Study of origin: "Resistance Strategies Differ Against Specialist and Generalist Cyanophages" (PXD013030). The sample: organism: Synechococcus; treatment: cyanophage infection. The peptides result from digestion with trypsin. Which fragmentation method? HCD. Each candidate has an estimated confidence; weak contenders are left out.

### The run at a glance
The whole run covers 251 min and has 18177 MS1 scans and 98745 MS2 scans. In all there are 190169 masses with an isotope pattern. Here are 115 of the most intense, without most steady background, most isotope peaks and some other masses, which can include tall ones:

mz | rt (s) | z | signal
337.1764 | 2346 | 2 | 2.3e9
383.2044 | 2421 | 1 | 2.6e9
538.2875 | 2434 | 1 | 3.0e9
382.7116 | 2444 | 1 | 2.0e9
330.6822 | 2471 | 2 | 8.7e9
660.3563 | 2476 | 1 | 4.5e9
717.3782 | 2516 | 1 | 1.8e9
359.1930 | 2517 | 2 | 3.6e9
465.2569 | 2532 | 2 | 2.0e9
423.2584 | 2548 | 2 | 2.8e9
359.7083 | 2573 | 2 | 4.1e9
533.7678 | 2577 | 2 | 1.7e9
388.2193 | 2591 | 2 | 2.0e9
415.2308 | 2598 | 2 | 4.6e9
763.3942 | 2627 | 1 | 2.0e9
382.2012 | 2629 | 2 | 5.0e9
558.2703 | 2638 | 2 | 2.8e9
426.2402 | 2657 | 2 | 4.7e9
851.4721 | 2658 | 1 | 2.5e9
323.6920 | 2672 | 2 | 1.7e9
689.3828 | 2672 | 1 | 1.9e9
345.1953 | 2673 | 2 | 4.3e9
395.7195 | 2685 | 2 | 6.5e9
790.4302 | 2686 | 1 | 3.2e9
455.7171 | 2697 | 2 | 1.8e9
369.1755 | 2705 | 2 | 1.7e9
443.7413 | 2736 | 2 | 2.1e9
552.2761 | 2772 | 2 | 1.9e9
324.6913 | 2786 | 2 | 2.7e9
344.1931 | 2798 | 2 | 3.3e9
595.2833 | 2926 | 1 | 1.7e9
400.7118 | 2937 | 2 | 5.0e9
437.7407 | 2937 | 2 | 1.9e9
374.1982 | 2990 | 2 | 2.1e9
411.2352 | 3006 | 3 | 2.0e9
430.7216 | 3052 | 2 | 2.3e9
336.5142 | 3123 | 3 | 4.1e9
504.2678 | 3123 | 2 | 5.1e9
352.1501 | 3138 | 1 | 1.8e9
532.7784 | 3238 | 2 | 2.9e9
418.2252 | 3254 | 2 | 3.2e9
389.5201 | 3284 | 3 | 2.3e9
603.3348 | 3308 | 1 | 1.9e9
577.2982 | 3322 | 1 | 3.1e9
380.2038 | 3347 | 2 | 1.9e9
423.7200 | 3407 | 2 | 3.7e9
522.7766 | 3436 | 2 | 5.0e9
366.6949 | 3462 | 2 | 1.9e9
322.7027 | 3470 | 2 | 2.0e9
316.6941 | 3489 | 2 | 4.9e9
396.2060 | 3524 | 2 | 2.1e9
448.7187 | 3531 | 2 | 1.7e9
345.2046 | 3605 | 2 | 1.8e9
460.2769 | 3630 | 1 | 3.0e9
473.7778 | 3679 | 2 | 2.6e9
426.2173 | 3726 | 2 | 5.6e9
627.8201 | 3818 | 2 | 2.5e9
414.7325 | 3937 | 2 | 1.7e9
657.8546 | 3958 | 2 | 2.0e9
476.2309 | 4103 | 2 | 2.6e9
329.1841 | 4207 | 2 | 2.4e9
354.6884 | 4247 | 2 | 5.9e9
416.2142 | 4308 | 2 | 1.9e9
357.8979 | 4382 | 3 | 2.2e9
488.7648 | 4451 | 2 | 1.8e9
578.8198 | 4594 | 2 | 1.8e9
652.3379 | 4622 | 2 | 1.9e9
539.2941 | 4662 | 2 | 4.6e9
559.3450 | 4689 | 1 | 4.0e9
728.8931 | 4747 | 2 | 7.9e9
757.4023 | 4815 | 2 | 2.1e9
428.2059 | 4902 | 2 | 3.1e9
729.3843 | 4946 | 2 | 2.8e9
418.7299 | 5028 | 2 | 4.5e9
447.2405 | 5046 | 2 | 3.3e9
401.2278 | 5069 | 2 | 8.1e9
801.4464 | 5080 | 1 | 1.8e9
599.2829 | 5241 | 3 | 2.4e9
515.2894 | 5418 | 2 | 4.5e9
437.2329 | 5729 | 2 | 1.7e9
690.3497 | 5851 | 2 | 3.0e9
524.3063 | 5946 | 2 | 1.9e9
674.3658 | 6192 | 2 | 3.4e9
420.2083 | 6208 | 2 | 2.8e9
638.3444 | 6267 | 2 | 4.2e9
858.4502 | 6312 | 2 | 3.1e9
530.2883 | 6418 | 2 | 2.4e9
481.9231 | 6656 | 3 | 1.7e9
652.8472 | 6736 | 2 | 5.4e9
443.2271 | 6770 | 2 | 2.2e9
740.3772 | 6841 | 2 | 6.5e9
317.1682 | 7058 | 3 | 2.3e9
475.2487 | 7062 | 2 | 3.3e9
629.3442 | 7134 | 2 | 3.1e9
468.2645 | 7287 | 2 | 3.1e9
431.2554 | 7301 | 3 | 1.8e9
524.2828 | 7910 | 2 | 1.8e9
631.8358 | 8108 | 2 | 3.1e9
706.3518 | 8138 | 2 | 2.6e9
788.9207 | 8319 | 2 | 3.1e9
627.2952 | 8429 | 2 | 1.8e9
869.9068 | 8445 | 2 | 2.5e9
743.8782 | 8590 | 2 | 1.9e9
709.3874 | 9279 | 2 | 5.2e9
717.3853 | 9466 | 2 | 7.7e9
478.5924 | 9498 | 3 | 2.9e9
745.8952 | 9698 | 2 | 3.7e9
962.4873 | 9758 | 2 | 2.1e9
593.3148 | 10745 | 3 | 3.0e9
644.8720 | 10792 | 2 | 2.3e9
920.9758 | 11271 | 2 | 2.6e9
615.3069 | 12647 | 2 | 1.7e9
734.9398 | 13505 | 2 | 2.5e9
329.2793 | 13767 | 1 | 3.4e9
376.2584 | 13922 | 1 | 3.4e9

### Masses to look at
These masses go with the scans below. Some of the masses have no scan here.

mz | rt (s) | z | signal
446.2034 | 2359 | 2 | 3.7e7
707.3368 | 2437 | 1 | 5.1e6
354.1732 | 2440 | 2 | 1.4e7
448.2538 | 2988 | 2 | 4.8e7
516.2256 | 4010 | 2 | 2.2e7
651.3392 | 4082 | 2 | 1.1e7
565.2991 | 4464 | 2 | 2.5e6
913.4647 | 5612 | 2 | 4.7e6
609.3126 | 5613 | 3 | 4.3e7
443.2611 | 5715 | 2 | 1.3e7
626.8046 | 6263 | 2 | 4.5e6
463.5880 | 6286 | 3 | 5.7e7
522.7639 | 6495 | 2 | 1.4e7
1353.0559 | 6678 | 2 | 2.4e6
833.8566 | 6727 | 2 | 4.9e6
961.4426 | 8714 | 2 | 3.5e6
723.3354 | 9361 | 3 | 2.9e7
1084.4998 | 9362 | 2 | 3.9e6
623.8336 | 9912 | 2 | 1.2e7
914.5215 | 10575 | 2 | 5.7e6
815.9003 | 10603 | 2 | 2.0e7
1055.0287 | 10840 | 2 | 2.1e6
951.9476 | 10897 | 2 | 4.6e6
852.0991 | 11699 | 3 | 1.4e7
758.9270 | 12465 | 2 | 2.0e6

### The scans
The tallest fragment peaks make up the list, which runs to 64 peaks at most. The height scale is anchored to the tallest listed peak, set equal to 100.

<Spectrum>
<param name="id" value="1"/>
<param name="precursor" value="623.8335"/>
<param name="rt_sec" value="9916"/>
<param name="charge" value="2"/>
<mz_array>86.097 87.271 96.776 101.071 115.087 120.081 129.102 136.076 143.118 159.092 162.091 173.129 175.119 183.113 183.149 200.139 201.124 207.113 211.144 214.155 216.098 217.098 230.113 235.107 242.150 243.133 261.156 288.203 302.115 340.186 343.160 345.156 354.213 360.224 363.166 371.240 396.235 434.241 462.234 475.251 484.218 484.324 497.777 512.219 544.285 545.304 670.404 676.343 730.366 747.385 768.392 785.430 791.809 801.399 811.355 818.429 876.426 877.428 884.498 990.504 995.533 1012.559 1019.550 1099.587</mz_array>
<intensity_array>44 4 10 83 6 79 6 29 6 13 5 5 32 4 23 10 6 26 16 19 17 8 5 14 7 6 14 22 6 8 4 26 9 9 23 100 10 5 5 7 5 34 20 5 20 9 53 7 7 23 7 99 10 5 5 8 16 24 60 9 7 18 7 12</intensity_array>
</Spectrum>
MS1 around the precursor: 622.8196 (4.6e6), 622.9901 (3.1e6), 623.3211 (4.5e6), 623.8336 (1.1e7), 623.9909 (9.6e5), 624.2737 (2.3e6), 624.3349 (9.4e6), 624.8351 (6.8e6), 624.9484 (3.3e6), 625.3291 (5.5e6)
Peak identities:
mz,ion
175.119,y1 +R
371.240,y3 +PV
484.324,y4 +I
670.404,y5 +W
785.430,y6 +D
884.498,y7 +V
1012.559,y8 +Q
1099.587,y9 +S
235.107,b2 +FS
363.166,b3 +Q
462.234,b4 +V
876.426,b7 +DWI
354.213,y3-NH3
434.241,y7-NH3(2+)
995.533,y8-NH3
497.777,y8-H2O(2+)
217.098,b2-H2O
345.156,b3-H2O
207.113,a2
183.149,internal IP-CO
211.144,internal IP
216.098,internal SQ
302.115,internal DW
343.160,internal QVD
86.097,L/I immonium
101.071,Q immonium
120.081,F immonium
159.092,W immonium
Putative IDs:
1. FSQVDWIPVR (confidence 0.99)

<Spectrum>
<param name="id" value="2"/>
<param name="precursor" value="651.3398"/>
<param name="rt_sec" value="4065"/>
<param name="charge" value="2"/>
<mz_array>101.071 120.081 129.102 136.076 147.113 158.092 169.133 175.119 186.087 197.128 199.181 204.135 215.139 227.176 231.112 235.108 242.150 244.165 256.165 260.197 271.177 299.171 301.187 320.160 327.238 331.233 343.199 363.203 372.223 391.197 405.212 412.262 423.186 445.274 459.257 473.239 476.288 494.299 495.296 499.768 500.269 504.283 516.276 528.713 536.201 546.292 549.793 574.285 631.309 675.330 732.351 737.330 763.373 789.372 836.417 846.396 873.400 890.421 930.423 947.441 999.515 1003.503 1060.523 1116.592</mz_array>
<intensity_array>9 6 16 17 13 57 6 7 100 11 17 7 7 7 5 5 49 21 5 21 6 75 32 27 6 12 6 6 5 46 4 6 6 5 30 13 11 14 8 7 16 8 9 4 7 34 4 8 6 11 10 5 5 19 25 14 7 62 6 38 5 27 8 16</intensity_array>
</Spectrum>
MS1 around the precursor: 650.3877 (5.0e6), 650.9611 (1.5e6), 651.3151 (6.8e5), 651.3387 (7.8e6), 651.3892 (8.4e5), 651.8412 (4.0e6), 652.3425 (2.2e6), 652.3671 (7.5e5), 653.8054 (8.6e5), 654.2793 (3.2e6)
Peak identities:
mz,ion
175.119,y1 +R
789.372,y7
890.421,y8 +T
1003.503,y9 +L
1060.523,y10 +G
242.150,b2 +(cam)-AL
299.171,b3 +G
158.092,y1-NH3
873.400,y8-NH3
495.296,b5-H2O
101.071,a1
271.177,a3
Putative IDs:
1. (cam)-ALGLTDGEIAER (confidence 0.35)

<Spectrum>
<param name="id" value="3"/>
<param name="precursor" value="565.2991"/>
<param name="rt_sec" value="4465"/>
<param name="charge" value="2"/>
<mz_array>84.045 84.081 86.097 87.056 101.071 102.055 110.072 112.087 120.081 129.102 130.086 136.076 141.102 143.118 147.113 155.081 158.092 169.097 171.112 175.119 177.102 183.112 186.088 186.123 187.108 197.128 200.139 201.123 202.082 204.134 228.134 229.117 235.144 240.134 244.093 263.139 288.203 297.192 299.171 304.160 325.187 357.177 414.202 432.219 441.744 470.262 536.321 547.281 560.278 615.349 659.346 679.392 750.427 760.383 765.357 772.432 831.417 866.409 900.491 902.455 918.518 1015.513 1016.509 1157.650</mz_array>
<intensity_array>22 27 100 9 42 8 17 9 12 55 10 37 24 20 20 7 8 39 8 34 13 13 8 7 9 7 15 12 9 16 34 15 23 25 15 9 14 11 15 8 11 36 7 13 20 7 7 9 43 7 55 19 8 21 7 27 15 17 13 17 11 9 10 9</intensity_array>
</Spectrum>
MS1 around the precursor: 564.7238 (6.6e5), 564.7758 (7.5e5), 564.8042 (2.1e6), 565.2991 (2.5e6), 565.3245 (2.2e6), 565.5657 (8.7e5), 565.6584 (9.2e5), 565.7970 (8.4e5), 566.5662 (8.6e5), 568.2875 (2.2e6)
Peak identities:
mz,ion
147.113,y1 +K
204.134,y2 +G
760.383,y8
831.417,y9 +A
902.455,y10 +A
1016.509,y11 +N
228.134,b2 +IN
299.171,b3 +A
129.102,y1-H2O
130.086,y1-NH3
186.123,y2-H2O
187.108,y2-NH3
200.139,a2
186.088,internal AGG
84.045,E-H2O immonium
84.081,K-NH3 immonium
86.097,L/I immonium
87.056,N immonium
102.055,E immonium
Putative IDs:
1. INAAGGVEVDGK (confidence 0.99)

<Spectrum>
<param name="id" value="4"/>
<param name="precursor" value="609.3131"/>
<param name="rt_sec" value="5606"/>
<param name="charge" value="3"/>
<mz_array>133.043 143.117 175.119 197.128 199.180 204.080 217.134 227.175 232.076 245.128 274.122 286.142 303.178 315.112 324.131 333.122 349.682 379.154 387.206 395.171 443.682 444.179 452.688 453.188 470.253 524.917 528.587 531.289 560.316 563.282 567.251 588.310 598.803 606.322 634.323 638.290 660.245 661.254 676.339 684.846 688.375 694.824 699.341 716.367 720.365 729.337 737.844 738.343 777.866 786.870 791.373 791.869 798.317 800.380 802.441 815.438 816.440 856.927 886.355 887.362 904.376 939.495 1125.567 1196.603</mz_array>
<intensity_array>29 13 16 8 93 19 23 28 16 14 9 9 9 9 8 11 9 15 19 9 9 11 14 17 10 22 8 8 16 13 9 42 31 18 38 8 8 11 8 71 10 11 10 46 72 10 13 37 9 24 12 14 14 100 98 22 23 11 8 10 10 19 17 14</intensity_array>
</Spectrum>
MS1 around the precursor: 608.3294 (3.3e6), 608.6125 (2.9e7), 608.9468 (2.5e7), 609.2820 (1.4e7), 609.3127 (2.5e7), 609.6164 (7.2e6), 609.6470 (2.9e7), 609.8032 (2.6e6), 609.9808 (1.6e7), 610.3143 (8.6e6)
Peak identities:
mz,ion
175.119,y1 +R
606.322,y6
802.441,y8 +PV
939.495,y9 +H
470.253,y9(2+)
1125.567,y11 +GE
563.282,y11(2+)
1196.603,y12 +A
598.803,y12(2+)
634.323,y13(2+) +A
684.846,y14(2+) +T
720.365,y15(2+) +A
800.380,y16(2+) +C(cam)
856.927,y17(2+) +L
227.175,b2 +LL
387.206,b3 +C(cam)
588.310,y6-H2O
676.339,y14-NH3(2+)
791.373,y16-H2O(2+)
791.869,y16-NH3(2+)
199.180,a2
197.128,internal PV
204.080,internal C(cam)A-CO
232.076,internal C(cam)A
274.122,internal LC(cam)
315.112,internal C(cam)AT-H2O
324.131,internal GEH
333.122,internal C(cam)AT
133.043,C(cam) immonium
Putative IDs:
1. LLC(cam)ATAAGEHPVSGVSTR (confidence 0.99)

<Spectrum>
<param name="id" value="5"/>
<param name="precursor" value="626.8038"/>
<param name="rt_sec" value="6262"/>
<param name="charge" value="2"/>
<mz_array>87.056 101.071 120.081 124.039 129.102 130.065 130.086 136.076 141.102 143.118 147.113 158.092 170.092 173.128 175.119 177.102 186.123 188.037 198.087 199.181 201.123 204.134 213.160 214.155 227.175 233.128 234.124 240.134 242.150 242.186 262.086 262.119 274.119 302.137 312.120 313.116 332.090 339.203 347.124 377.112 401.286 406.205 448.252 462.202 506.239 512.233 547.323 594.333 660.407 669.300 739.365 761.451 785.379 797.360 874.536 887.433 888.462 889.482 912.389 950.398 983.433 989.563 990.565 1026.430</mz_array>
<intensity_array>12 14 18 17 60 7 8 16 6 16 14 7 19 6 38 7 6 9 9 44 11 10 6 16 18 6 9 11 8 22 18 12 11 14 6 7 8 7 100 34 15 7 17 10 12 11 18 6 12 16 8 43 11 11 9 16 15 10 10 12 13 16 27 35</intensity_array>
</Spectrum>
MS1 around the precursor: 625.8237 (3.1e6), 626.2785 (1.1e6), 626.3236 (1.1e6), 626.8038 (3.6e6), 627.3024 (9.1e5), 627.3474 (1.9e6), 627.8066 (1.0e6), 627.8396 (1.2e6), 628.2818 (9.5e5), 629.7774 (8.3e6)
Peak identities:
mz,ion
175.119,y1 +R
506.239,y4 +AME
669.300,y5 +Y
797.360,y6 +Q
912.389,y7 +D
1026.430,y8 +N
227.175,b2 +LL
158.092,y1-NH3
199.181,a2
87.056,N immonium
101.071,Q immonium
136.076,Y immonium
Putative IDs:
1. LLNDQYAMER (confidence 0.99)

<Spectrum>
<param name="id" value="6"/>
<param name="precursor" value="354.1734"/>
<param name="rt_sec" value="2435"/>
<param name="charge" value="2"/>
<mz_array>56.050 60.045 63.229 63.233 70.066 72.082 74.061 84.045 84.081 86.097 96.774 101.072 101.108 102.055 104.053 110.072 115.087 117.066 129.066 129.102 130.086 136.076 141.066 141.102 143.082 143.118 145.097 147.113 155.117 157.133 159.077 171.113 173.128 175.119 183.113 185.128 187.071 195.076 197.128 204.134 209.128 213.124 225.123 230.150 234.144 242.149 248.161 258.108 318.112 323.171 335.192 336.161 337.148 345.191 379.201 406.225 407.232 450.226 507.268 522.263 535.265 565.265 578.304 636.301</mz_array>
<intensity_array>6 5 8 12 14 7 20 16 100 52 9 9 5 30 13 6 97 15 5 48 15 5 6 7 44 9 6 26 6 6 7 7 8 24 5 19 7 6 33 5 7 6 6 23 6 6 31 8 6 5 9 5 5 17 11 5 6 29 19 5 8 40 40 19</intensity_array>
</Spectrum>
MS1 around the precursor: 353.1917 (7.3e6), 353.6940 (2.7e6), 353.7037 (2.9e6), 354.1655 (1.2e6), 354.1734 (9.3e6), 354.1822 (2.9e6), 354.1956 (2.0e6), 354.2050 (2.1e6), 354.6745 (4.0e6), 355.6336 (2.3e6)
Peak identities:
mz,ion
147.113,y1 +K
248.161,y2 +T
379.201,y3 +M
565.265,y5 +DA
636.301,y6 +A
143.082,b2 +AA
258.108,b3 +D
129.102,y1-H2O
130.086,y1-NH3
230.150,y2-H2O
115.087,a2
318.112,internal DAM
74.061,T immonium
84.081,K-NH3 immonium
101.108,K immonium
104.053,M immonium
Putative IDs:
1. AADAMTK (confidence 0.99)

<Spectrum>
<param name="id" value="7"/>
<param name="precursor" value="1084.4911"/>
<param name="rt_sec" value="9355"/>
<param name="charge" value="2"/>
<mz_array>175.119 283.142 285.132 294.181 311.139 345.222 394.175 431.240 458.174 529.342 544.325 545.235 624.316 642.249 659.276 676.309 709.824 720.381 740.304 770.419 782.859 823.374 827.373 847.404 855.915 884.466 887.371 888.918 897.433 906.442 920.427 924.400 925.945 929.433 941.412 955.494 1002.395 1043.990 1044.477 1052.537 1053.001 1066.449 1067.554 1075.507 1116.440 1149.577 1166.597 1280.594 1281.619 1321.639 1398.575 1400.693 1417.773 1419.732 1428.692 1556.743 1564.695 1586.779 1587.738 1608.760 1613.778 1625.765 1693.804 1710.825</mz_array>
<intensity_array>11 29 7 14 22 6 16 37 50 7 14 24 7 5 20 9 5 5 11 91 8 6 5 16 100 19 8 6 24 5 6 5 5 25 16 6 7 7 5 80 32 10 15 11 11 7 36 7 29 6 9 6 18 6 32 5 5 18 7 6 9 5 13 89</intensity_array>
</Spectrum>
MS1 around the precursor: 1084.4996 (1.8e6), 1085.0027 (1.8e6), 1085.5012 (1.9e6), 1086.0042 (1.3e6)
Peak identities:
mz,ion
294.181,y2 +FK
431.240,y3 +H
544.325,y4 +I
770.419,y6 +PE
884.466,y7 +N
955.494,y8 +A
1052.537,y9 +P
1166.597,y10 +N
1281.619,y11 +D
1428.692,y12 +F
1556.743,y13 +Q
1613.778,y14 +G
1710.825,y15 +P
855.915,y15(2+)
929.433,y16(2+) +M(ox)
311.139,b2 +YF
458.174,b3 +M(ox)
740.304,b6 +PGQ
887.371,b7 +F
1002.395,b8 +D
1116.440,b9 +N
1398.575,b12 +PAN
1149.577,y10-NH3
1693.804,y15-NH3
847.404,y15-NH3(2+)
897.433,y16-CH4SO(2+)
920.427,y16-H2O(2+)
394.175,b3-CH4SO
676.309,b6-CH4SO
823.374,b7-CH4SO
283.142,a2
1075.507,parent-H2O(2+)
285.132,internal HF
545.235,internal PGQFD
624.316,internal PEIHF
659.276,internal PGQFDN
Putative IDs:
1. YFM(ox)PGQFDNPANPEIHFK (confidence 0.90)

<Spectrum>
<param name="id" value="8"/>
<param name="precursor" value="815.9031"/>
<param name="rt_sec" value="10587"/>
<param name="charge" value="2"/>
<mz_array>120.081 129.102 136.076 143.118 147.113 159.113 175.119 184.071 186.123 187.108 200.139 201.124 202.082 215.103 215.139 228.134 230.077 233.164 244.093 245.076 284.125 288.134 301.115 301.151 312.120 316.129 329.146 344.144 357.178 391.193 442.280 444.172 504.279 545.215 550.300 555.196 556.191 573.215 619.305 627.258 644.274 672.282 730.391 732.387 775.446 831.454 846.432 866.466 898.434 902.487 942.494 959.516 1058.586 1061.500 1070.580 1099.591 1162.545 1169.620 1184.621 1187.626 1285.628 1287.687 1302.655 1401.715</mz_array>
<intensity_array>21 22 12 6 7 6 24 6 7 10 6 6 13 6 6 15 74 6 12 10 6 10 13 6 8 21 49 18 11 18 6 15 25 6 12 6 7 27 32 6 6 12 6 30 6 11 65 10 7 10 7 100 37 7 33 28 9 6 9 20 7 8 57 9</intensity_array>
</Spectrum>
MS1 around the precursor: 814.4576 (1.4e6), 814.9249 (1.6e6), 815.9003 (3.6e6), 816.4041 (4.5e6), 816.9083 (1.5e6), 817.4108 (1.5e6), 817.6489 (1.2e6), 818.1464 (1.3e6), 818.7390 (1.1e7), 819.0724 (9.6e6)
Peak identities:
mz,ion
175.119,y1 +R
391.193,y3 +SE
504.279,y4 +L
619.305,y5 +D
732.387,y6 +L
846.432,y7 +N
959.516,y8 +L
1058.586,y9 +V
1187.626,y10 +E
1302.655,y11 +D
1401.715,y12 +V
230.077,b2 +ND
329.146,b3 +V
444.172,b4 +D
573.215,b5 +E
672.282,b6 +V
942.494,y8-NH3
1169.620,y10-H2O
1285.628,y11-NH3
312.120,b3-NH3
556.191,b5-NH3
202.082,a2
301.151,a3
187.108,internal DV-CO
200.139,internal LN-CO
201.124,internal LS
215.103,internal DV
228.134,internal LN
245.076,internal DE
344.144,internal VDE
Putative IDs:
1. NDVDEVLNLDLSER (confidence 0.99)

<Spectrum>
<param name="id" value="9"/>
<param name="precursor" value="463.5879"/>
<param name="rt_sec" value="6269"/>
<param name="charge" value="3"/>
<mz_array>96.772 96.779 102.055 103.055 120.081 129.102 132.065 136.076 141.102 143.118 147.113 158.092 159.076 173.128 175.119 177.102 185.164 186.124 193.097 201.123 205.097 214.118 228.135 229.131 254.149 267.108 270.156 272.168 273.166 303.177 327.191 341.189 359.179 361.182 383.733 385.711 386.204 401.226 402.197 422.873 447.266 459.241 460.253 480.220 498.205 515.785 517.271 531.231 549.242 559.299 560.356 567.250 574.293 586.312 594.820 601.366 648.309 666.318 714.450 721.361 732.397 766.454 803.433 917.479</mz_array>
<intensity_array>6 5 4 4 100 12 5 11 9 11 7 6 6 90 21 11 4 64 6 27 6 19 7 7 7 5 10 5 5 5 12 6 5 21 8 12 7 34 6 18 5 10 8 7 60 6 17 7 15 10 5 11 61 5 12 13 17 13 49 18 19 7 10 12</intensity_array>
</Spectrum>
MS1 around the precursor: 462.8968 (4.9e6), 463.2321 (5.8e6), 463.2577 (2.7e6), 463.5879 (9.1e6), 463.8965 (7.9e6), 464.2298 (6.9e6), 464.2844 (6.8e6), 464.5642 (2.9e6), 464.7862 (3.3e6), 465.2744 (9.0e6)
Peak identities:
mz,ion
175.119,y1 +R
447.266,y4 +SGK
560.356,y5 +L
732.397,y7 +GD
803.433,y8 +A
917.479,y9 +N
459.241,y9(2+)
515.785,y10(2+) +L
559.299,y11(2+) +S
594.820,y12(2+) +A
201.123,b2 +SL
586.312,b6
158.092,y1-NH3
272.168,y5-NH3(2+)
254.149,b3-H2O
173.128,a2
386.204,internal ASLN
Putative IDs:
1. SLASLNAGDLSGKR (confidence 0.99)

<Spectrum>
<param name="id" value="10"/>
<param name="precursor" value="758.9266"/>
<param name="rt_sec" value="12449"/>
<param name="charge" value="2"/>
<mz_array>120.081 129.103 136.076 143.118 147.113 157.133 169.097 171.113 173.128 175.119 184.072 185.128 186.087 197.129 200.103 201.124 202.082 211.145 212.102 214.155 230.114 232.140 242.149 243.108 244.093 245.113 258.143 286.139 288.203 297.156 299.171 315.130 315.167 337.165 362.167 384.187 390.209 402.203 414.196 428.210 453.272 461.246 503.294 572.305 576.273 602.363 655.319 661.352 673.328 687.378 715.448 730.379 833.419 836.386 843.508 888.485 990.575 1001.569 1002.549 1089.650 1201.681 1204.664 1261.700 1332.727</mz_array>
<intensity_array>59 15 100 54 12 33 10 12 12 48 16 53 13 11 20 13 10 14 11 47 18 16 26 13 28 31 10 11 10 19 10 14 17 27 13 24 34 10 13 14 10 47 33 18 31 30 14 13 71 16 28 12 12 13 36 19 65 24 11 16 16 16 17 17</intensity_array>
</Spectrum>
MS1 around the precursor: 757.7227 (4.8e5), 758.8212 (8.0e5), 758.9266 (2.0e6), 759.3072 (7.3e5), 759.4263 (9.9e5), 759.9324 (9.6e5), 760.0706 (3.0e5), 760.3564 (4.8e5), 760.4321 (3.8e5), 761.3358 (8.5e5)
Peak identities:
mz,ion
175.119,y1 +R
390.209,y3 +SQ
503.294,y4 +I
602.363,y5 +V
715.448,y6 +L
843.508,y7 +Q
990.575,y8 +F
1089.650,y9 +V
1204.664,y10 +D
1261.700,y11 +G
1332.727,y12 +A
185.128,b2 +IA
428.210,b5 +AGD
157.133,a2
200.103,internal AAG
244.093,internal AGD
315.130,internal AAGD
120.081,F immonium
Putative IDs:
1. IAAGDVFQLVISQR (confidence 0.99)

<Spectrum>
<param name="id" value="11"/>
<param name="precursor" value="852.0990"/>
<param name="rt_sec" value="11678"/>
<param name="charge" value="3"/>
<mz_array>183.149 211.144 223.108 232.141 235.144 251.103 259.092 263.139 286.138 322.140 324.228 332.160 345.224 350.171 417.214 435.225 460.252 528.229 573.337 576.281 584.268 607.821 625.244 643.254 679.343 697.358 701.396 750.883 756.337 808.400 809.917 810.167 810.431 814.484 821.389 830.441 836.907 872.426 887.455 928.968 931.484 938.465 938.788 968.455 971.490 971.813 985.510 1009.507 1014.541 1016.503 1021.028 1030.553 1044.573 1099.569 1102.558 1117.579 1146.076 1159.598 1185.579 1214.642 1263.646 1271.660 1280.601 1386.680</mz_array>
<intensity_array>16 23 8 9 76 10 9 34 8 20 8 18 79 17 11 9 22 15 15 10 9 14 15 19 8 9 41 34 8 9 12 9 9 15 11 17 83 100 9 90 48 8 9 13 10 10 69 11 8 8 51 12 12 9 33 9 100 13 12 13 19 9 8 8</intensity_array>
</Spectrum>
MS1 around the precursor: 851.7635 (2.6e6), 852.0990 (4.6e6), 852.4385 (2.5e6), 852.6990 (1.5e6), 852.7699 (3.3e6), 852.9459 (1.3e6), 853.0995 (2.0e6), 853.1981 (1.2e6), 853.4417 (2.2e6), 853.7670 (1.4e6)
Peak identities: nothing assigned
Putative IDs: none found

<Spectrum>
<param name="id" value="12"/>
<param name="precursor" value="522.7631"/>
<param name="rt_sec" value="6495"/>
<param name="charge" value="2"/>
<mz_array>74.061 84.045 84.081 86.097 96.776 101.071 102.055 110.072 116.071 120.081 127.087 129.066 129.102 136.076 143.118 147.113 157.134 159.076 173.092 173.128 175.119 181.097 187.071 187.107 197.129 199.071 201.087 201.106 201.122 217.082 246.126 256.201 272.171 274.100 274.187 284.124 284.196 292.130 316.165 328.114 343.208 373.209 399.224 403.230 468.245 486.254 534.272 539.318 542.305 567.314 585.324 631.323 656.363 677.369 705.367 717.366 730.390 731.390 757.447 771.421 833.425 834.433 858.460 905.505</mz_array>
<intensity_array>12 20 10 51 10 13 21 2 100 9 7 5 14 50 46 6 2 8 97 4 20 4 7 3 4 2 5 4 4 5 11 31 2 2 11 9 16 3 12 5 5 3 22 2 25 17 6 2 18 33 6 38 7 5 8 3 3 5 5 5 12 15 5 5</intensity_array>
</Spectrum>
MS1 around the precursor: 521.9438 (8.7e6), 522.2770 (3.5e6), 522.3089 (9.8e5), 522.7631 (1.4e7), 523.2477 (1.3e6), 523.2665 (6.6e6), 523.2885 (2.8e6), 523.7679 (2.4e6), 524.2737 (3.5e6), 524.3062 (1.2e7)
Peak identities:
mz,ion
116.071,y1 +P
173.092,y2 +G
284.196,b2 +(cam)-II
399.224,b3 +D
486.254,b4 +S
585.324,b5 +V
656.363,b6 +A
284.124,y3-H2O
468.245,b4-H2O
567.314,b5-H2O
143.118,a1
256.201,a2
159.076,internal AS
187.071,internal EG
187.107,internal SV
199.071,internal SE-H2O
217.082,internal SE
84.045,E-H2O immonium
86.097,L/I immonium
102.055,E immonium
Putative IDs:
1. (cam)-IIDSVASEGP (confidence 0.75)

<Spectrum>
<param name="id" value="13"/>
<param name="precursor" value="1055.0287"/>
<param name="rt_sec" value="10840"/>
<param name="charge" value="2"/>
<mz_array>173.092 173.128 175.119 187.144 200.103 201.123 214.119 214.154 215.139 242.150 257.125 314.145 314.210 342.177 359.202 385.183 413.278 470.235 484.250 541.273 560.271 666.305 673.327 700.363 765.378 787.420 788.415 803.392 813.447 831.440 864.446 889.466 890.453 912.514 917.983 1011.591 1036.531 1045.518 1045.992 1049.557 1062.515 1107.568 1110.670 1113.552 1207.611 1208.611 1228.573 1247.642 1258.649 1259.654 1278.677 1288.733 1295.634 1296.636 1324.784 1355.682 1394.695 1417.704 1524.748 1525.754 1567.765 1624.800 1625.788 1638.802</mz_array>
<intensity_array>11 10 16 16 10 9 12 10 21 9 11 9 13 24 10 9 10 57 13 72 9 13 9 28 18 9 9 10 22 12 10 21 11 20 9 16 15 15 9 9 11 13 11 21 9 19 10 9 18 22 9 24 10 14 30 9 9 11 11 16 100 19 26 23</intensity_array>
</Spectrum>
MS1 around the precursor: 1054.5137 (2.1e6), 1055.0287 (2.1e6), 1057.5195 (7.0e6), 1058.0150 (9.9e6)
Peak identities:
mz,ion
175.119,y1 +R
560.271,y4 +QEQ
1207.611,b10
470.235,b8-H2O(2+)
Putative IDs:
1. (cam)-M(ox)GTSHRITIHWRQEQR (confidence 0.20)
2. M(ox)GTSHRITIH(cam)WRQEQR (confidence 0.10)
3. M(ox)GTSH(cam)RITIHWRQEQR (confidence 0.10)

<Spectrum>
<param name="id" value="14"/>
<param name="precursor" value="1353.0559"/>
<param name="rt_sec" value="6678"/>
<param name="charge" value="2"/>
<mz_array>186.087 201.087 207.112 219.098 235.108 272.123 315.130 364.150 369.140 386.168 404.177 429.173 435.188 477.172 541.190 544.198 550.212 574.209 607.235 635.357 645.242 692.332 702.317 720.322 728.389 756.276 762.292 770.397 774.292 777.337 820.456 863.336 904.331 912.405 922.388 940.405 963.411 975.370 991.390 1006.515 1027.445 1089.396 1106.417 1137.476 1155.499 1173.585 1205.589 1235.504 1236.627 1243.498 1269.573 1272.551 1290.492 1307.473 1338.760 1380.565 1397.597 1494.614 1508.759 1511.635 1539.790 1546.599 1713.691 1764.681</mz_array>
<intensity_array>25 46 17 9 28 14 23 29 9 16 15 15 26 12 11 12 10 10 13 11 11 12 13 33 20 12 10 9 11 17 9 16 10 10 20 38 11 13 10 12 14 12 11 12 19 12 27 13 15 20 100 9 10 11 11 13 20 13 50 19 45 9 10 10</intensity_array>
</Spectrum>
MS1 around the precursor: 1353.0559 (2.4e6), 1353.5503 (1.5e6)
Peak identities:
mz,ion
219.098,y2 +EA
404.177,y4 +NA
762.292,y8
863.336,y9 +T
991.390,y10 +Q
1106.417,y11 +D
1307.473,y13 +NS
1764.681,y17
235.108,b2 +YA
364.150,b3 +E
435.188,b4 +A
550.212,b5 +N(deam)
607.235,b6 +G
720.322,b7 +L
777.337,b8 +G
940.405,b9 +Y
1027.445,b10 +S
1155.499,b11 +Q
1397.597,b13 +NQ
1511.635,b14 +N
1713.691,b16 +SD
201.087,y2-H2O
272.123,y3-H2O
386.168,y4-H2O
1089.396,y11-NH3
1290.492,y13-NH3
702.317,b7-H2O
922.388,b9-H2O
1137.476,b11-H2O
1380.565,b13-NH3
1494.614,b14-NH3
207.112,a2
912.405,a9
186.087,internal AN
315.130,internal NAE
Putative IDs:
1. YAEAN(deam)GLGYSQNQNSDQTDGDANAEA picked at isotope +1 (confidence 0.90)

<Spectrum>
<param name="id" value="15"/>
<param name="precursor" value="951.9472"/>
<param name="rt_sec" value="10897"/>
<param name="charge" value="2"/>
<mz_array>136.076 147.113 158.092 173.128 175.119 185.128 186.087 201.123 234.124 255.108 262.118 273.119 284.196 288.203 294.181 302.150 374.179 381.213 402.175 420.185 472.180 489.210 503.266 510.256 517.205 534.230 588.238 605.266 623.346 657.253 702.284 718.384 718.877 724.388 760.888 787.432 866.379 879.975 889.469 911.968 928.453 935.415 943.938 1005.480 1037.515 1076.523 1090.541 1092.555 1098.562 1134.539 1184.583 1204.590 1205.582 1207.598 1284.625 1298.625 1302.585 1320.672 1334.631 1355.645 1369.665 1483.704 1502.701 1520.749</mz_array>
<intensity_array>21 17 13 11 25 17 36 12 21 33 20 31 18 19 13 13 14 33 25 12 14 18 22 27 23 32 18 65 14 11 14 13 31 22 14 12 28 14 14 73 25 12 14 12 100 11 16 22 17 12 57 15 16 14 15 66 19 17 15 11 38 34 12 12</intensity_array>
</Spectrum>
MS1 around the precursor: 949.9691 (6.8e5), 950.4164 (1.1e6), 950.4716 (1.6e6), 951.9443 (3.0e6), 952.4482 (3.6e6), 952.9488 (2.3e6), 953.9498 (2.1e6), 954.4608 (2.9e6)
Peak identities:
mz,ion
147.113,y1 +K
294.181,y2 +F
381.213,y3 +S
510.256,y4 +E
623.346,y5 +L
724.388,y6 +T
1037.515,y9 +SPE
1184.583,y10 +F
1298.625,y11 +N
1369.665,y12 +A
1483.704,y13 +N
186.087,b2 +(cam)-AG
273.119,b3 +S
420.185,b4 +F
534.230,b5 +N
605.266,b6 +A
866.379,b8 +NF
255.108,b3-H2O
402.175,b4-H2O
517.205,b5-NH3
588.238,b6-NH3
702.284,b7-NH3
158.092,a2
234.124,internal FN-CO
262.118,internal FN
Putative IDs:
1. (cam)-AGSFNANFSPETLESFK (confidence 0.45)

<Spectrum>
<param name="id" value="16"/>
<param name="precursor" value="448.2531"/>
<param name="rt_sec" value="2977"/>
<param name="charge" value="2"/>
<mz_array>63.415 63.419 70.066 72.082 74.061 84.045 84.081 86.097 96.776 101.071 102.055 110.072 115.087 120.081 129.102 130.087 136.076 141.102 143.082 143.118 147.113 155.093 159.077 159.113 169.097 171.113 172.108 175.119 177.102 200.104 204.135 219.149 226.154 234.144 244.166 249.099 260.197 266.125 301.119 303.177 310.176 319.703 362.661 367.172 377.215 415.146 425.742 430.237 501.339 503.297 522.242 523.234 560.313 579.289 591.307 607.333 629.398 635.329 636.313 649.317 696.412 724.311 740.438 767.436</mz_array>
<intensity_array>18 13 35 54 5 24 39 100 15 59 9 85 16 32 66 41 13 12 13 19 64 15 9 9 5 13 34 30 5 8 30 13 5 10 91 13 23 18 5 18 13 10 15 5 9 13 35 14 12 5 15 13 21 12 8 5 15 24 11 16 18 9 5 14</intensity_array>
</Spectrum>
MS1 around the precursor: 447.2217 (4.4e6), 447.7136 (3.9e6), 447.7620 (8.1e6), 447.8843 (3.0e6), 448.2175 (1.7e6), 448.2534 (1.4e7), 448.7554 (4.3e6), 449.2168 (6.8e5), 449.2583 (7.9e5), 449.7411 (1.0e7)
Peak identities:
mz,ion
147.113,y1 +K
260.197,y2 +L
501.339,y5 +GAI
629.398,y7 +GA
266.125,b2 +HQ
522.242,b6
635.329,b7 +I
129.102,y1-H2O
130.087,y1-NH3
740.438,y8-NH3
249.099,b2-NH3
607.333,a7
200.104,internal AGA
84.045,Q-NH3 immonium
84.081,K-NH3 immonium
86.097,L/I immonium
101.071,Q immonium
110.072,H immonium
Putative IDs:
1. HQGAGAILK picked at isotope +1 (confidence 0.70)
2. HQ(deam)GAGAILK (confidence 0.20)

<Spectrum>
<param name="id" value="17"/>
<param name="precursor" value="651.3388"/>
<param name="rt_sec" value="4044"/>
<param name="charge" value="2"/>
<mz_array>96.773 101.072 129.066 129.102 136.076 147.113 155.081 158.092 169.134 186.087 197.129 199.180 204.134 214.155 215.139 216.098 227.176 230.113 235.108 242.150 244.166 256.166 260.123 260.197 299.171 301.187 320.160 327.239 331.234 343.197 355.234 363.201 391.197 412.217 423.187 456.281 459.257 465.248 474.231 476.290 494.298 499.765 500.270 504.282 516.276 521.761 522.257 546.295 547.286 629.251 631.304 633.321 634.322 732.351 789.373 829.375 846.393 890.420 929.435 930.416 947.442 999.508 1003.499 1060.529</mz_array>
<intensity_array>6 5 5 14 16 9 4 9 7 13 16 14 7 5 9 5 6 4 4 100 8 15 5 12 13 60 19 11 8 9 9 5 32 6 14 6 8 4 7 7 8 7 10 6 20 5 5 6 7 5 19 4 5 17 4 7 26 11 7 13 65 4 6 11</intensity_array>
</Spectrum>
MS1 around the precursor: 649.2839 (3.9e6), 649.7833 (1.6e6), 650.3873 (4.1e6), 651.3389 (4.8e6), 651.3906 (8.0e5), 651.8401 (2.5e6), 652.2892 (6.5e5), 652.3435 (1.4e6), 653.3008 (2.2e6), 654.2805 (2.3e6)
Peak identities:
mz,ion
846.393,y7
947.442,y8 +T
1060.529,y9 +L
242.150,b3 +ALG
355.234,b4 +L
456.281,b5 +T
158.092,y1-NH3
829.375,y7-NH3
929.435,y8-H2O
930.416,y8-NH3
521.761,y9-H2O(2+)
522.257,y9-NH3(2+)
214.155,a3
327.239,a4
Putative IDs:
1. ALGLTD(cam)GEIAER (confidence 0.15)
2. ALGLTDGE(cam)IAER (confidence 0.10)
3. ALGLTDGEIAE(cam)R (confidence 0.10)

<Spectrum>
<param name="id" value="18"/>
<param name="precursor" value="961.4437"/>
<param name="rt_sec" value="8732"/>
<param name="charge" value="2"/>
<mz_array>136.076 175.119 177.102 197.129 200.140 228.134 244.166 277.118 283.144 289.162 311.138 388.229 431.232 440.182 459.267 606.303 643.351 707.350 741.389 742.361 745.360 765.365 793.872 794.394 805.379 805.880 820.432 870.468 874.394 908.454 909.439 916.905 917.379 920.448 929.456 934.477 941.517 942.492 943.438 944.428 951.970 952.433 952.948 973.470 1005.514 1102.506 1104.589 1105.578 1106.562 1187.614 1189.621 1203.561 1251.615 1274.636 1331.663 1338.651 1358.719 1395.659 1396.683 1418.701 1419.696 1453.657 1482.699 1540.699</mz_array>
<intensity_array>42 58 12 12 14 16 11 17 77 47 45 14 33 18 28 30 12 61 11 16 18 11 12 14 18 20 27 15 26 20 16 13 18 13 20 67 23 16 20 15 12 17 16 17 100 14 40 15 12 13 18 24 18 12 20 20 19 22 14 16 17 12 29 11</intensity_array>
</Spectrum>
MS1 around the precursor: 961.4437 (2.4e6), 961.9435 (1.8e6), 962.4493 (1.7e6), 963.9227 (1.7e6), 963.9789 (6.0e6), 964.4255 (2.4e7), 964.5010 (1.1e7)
Peak identities:
mz,ion
175.119,y1 +R
289.162,y2 +N
388.229,y3 +V
459.267,y4 +A
606.303,y5 +M(ox)
707.350,y6 +T
820.432,y7 +L
934.477,y8 +N
1005.514,y9 +A
1104.589,y10 +V
1251.615,y11 +M(ox)
1338.651,y12 +S
1395.659,y13 +G
1482.699,y14 +S
311.138,b2 +YF
440.182,b3 +E
917.379,b8
643.351,y6-CH4SO
941.517,y9-CH4SO
1187.614,y11-CH4SO
1418.701,y14-CH4SO
283.144,a2
952.433,parent-H2O(2+)
200.140,internal NL-CO
228.134,internal NL
277.118,internal FE
136.076,Y immonium
1419.696,y14-CH4SO iso1
Putative IDs:
1. YFESGSM(ox)VANLTM(ox)AVNR (confidence 0.99)

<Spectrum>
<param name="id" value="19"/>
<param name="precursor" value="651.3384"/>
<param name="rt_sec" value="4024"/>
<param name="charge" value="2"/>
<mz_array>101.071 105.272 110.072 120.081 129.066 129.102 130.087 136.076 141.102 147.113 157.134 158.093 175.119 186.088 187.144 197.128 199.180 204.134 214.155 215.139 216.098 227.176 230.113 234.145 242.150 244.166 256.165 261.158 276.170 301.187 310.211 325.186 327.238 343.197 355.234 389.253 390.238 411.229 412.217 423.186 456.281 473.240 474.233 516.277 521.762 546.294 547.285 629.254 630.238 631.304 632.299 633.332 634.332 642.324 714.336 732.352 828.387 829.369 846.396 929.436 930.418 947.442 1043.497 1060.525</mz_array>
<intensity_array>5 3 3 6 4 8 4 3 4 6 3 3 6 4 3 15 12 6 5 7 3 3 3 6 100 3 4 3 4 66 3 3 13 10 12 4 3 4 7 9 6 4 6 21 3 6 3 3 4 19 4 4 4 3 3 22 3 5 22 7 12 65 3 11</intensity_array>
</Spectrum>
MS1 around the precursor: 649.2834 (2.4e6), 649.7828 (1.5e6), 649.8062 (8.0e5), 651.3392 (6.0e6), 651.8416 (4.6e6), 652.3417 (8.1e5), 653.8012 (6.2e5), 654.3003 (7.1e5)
Peak identities:
mz,ion
175.119,y1 +R
846.396,y7
947.442,y8 +T
1060.525,y9 +L
242.150,b3 +ALG
355.234,b4 +L
456.281,b5 +T
158.093,y1-NH3
714.336,y6-NH3
828.387,y7-H2O
829.369,y7-NH3
929.436,y8-H2O
930.418,y8-NH3
1043.497,y9-NH3
521.762,y9-H2O(2+)
157.134,a2
214.155,a3
327.238,a4
187.144,internal LT-CO
197.128,internal LT-H2O
215.139,internal LT
Putative IDs:
1. ALGLTDGE(cam)IAER (confidence 0.15)
2. ALGLTDGEIAE(cam)R (confidence 0.15)
3. ALGLTD(cam)GEIAER (confidence 0.05)

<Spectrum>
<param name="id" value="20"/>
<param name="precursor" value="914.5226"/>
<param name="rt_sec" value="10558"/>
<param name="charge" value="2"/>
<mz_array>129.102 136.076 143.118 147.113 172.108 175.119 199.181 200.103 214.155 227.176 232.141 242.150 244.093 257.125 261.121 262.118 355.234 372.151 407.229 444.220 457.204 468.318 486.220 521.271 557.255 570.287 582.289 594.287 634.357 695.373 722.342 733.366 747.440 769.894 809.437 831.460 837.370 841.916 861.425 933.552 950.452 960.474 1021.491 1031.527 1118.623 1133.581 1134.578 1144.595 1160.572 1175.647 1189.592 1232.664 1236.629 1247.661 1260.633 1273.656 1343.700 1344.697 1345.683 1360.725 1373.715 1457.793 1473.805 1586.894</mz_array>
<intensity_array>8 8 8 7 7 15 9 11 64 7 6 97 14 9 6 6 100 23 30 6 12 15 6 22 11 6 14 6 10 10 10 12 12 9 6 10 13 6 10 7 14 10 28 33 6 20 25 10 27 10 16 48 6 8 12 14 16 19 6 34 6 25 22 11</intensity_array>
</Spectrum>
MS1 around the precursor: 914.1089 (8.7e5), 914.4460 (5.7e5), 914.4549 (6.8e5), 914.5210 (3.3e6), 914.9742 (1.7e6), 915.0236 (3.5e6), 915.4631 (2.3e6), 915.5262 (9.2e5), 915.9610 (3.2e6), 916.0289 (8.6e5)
Peak identities:
mz,ion
147.113,y1 +K
407.229,y3 +PY
521.271,y4 +N
634.357,y5 +L
747.440,y6 +L
1118.623,y10
1175.647,y11 +G
1232.664,y12 +G
1360.725,y13 +Q
1473.805,y14 +I
1586.894,y15 +L
242.150,b2 +(cam)-AL
355.234,b3 +L
468.318,b4 +I
129.102,y1-H2O
1343.700,y13-NH3
214.155,a2
199.181,internal LL-CO
227.176,internal LL
261.121,internal PY
136.076,Y immonium
1344.697,y13-NH3 iso1
Putative IDs:
1. (cam)-ALLIQGGGQSVLLNPYK (confidence 0.70)

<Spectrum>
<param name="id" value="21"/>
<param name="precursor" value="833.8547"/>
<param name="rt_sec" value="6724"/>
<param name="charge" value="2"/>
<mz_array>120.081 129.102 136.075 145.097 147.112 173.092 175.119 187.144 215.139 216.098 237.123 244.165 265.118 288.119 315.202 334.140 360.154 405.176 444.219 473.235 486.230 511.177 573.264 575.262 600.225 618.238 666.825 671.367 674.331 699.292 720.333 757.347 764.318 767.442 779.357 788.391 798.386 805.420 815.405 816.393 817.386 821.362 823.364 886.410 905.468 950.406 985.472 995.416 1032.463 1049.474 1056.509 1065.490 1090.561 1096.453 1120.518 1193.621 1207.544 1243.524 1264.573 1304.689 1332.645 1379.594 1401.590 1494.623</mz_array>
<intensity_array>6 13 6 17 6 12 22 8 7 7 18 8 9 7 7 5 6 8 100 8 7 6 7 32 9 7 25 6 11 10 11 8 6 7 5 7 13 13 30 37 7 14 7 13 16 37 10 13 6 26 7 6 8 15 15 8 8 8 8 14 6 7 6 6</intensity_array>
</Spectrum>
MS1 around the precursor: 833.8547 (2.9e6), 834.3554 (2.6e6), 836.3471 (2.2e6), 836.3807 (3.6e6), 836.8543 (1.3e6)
Peak identities:
mz,ion
175.119,y1 +R
444.219,y4 +PGD
575.262,y5 +M
674.331,y6 +V
821.362,y7 +M(ox)
950.406,y8 +E
1049.474,y9 +V
1120.518,y10 +A
1207.544,y11 +S
1264.573,y12 +G
1379.594,y13 +D
1494.623,y14 +D
173.092,b2 +TA
288.119,b3 +D
618.238,b7
886.410,y8-CH4SO
985.472,y9-CH4SO
1056.509,y10-CH4SO
600.225,b7-H2O
699.292,b8-H2O
145.097,a2
216.098,internal GSA
Putative IDs:
1. TADDGSAVEM(ox)VMPGDR (confidence 0.99)

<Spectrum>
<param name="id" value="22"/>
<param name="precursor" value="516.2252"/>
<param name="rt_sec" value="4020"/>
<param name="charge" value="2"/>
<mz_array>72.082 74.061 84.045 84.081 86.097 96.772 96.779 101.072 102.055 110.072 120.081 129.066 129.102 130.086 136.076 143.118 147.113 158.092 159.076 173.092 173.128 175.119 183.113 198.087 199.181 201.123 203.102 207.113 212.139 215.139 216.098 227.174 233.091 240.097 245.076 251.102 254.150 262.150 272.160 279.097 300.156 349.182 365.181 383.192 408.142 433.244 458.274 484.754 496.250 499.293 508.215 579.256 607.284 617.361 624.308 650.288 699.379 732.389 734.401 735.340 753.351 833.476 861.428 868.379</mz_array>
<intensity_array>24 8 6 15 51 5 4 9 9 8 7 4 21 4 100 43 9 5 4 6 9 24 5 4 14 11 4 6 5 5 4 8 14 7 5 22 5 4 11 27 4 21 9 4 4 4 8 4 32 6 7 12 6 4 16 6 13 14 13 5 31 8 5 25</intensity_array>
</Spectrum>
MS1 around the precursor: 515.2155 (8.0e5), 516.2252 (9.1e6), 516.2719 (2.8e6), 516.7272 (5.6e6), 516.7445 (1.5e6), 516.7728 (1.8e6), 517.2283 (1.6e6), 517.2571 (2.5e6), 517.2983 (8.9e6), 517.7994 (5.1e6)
Peak identities:
mz,ion
175.119,y1 +R
262.150,y2 +S
349.182,y3 +S
496.250,y4 +F
624.308,y5 +Q
753.351,y6 +E
868.379,y7 +D
279.097,b2 +YD
408.142,b3 +E
158.092,y1-NH3
607.284,y5-NH3
735.340,y6-H2O
251.102,a2
245.076,internal DE
84.045,E-H2O immonium
101.072,Q immonium
102.055,E immonium
120.081,F immonium
136.076,Y immonium
Putative IDs:
1. YDEQFSSR (confidence 0.99)

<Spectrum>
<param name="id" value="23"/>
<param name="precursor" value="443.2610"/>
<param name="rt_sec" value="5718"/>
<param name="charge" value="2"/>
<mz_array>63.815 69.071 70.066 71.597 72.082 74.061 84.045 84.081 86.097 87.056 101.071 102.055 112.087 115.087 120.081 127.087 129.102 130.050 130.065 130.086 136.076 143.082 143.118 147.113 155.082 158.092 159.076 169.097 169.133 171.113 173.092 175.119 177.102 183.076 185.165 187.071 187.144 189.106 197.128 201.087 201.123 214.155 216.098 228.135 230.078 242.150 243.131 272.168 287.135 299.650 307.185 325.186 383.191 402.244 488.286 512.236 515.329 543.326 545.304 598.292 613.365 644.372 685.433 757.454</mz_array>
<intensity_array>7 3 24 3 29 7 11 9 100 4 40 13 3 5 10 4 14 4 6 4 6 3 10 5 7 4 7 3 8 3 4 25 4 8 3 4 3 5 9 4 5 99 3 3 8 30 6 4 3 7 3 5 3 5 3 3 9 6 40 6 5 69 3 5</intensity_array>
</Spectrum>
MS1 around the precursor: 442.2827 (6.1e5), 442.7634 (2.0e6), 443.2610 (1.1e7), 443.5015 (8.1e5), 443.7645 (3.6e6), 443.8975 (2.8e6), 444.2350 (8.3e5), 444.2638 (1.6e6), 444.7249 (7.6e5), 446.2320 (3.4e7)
Peak identities:
mz,ion
175.119,y1 +R
488.286,y4 +ALE
545.304,y5 +G
644.372,y6 +V
757.454,y7 +L
242.150,b2 +(cam)-AL
158.092,y1-NH3
287.135,y2-NH3
101.071,a1
214.155,a2
228.135,internal VGA
72.082,V immonium
84.045,E-H2O immonium
86.097,L/I immonium
102.055,E immonium
112.087,R-NH3 immonium
Putative IDs:
1. (cam)-ALVGALER (confidence 0.85)

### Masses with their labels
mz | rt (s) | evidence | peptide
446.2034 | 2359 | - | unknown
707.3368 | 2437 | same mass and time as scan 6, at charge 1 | AADAMTK
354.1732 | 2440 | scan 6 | AADAMTK
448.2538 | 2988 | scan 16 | HQGAGAILK picked at isotope +1 (uncertain)
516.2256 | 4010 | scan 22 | YDEQFSSR
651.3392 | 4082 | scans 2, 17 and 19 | (cam)-ALGLTDGEIAER (only a guess)
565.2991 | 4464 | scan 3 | INAAGGVEVDGK
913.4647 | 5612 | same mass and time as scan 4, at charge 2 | LLC(cam)ATAAGEHPVSGVSTR
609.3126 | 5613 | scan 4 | LLC(cam)ATAAGEHPVSGVSTR
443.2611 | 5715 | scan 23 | (cam)-ALVGALER
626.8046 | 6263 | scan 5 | LLNDQYAMER
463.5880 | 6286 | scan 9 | SLASLNAGDLSGKR
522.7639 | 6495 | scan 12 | (cam)-IIDSVASEGP (uncertain)
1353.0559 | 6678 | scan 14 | YAEAN(deam)GLGYSQNQNSDQTDGDANAEA picked at isotope +1
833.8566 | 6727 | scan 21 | TADDGSAVEM(ox)VMPGDR
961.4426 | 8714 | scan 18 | YFESGSM(ox)VANLTM(ox)AVNR
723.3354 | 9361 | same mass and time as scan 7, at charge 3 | YFM(ox)PGQFDNPANPEIHFK
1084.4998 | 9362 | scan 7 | YFM(ox)PGQFDNPANPEIHFK
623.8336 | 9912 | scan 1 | FSQVDWIPVR
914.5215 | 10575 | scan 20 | (cam)-ALLIQGGGQSVLLNPYK (uncertain)
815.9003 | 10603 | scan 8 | NDVDEVLNLDLSER
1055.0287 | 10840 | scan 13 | (cam)-M(ox)GTSHRITIHWRQEQR (only a guess)
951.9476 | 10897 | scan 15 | (cam)-AGSFNANFSPETLESFK (only a guess)
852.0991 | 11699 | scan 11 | unknown
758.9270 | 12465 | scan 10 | IAAGDVFQLVISQR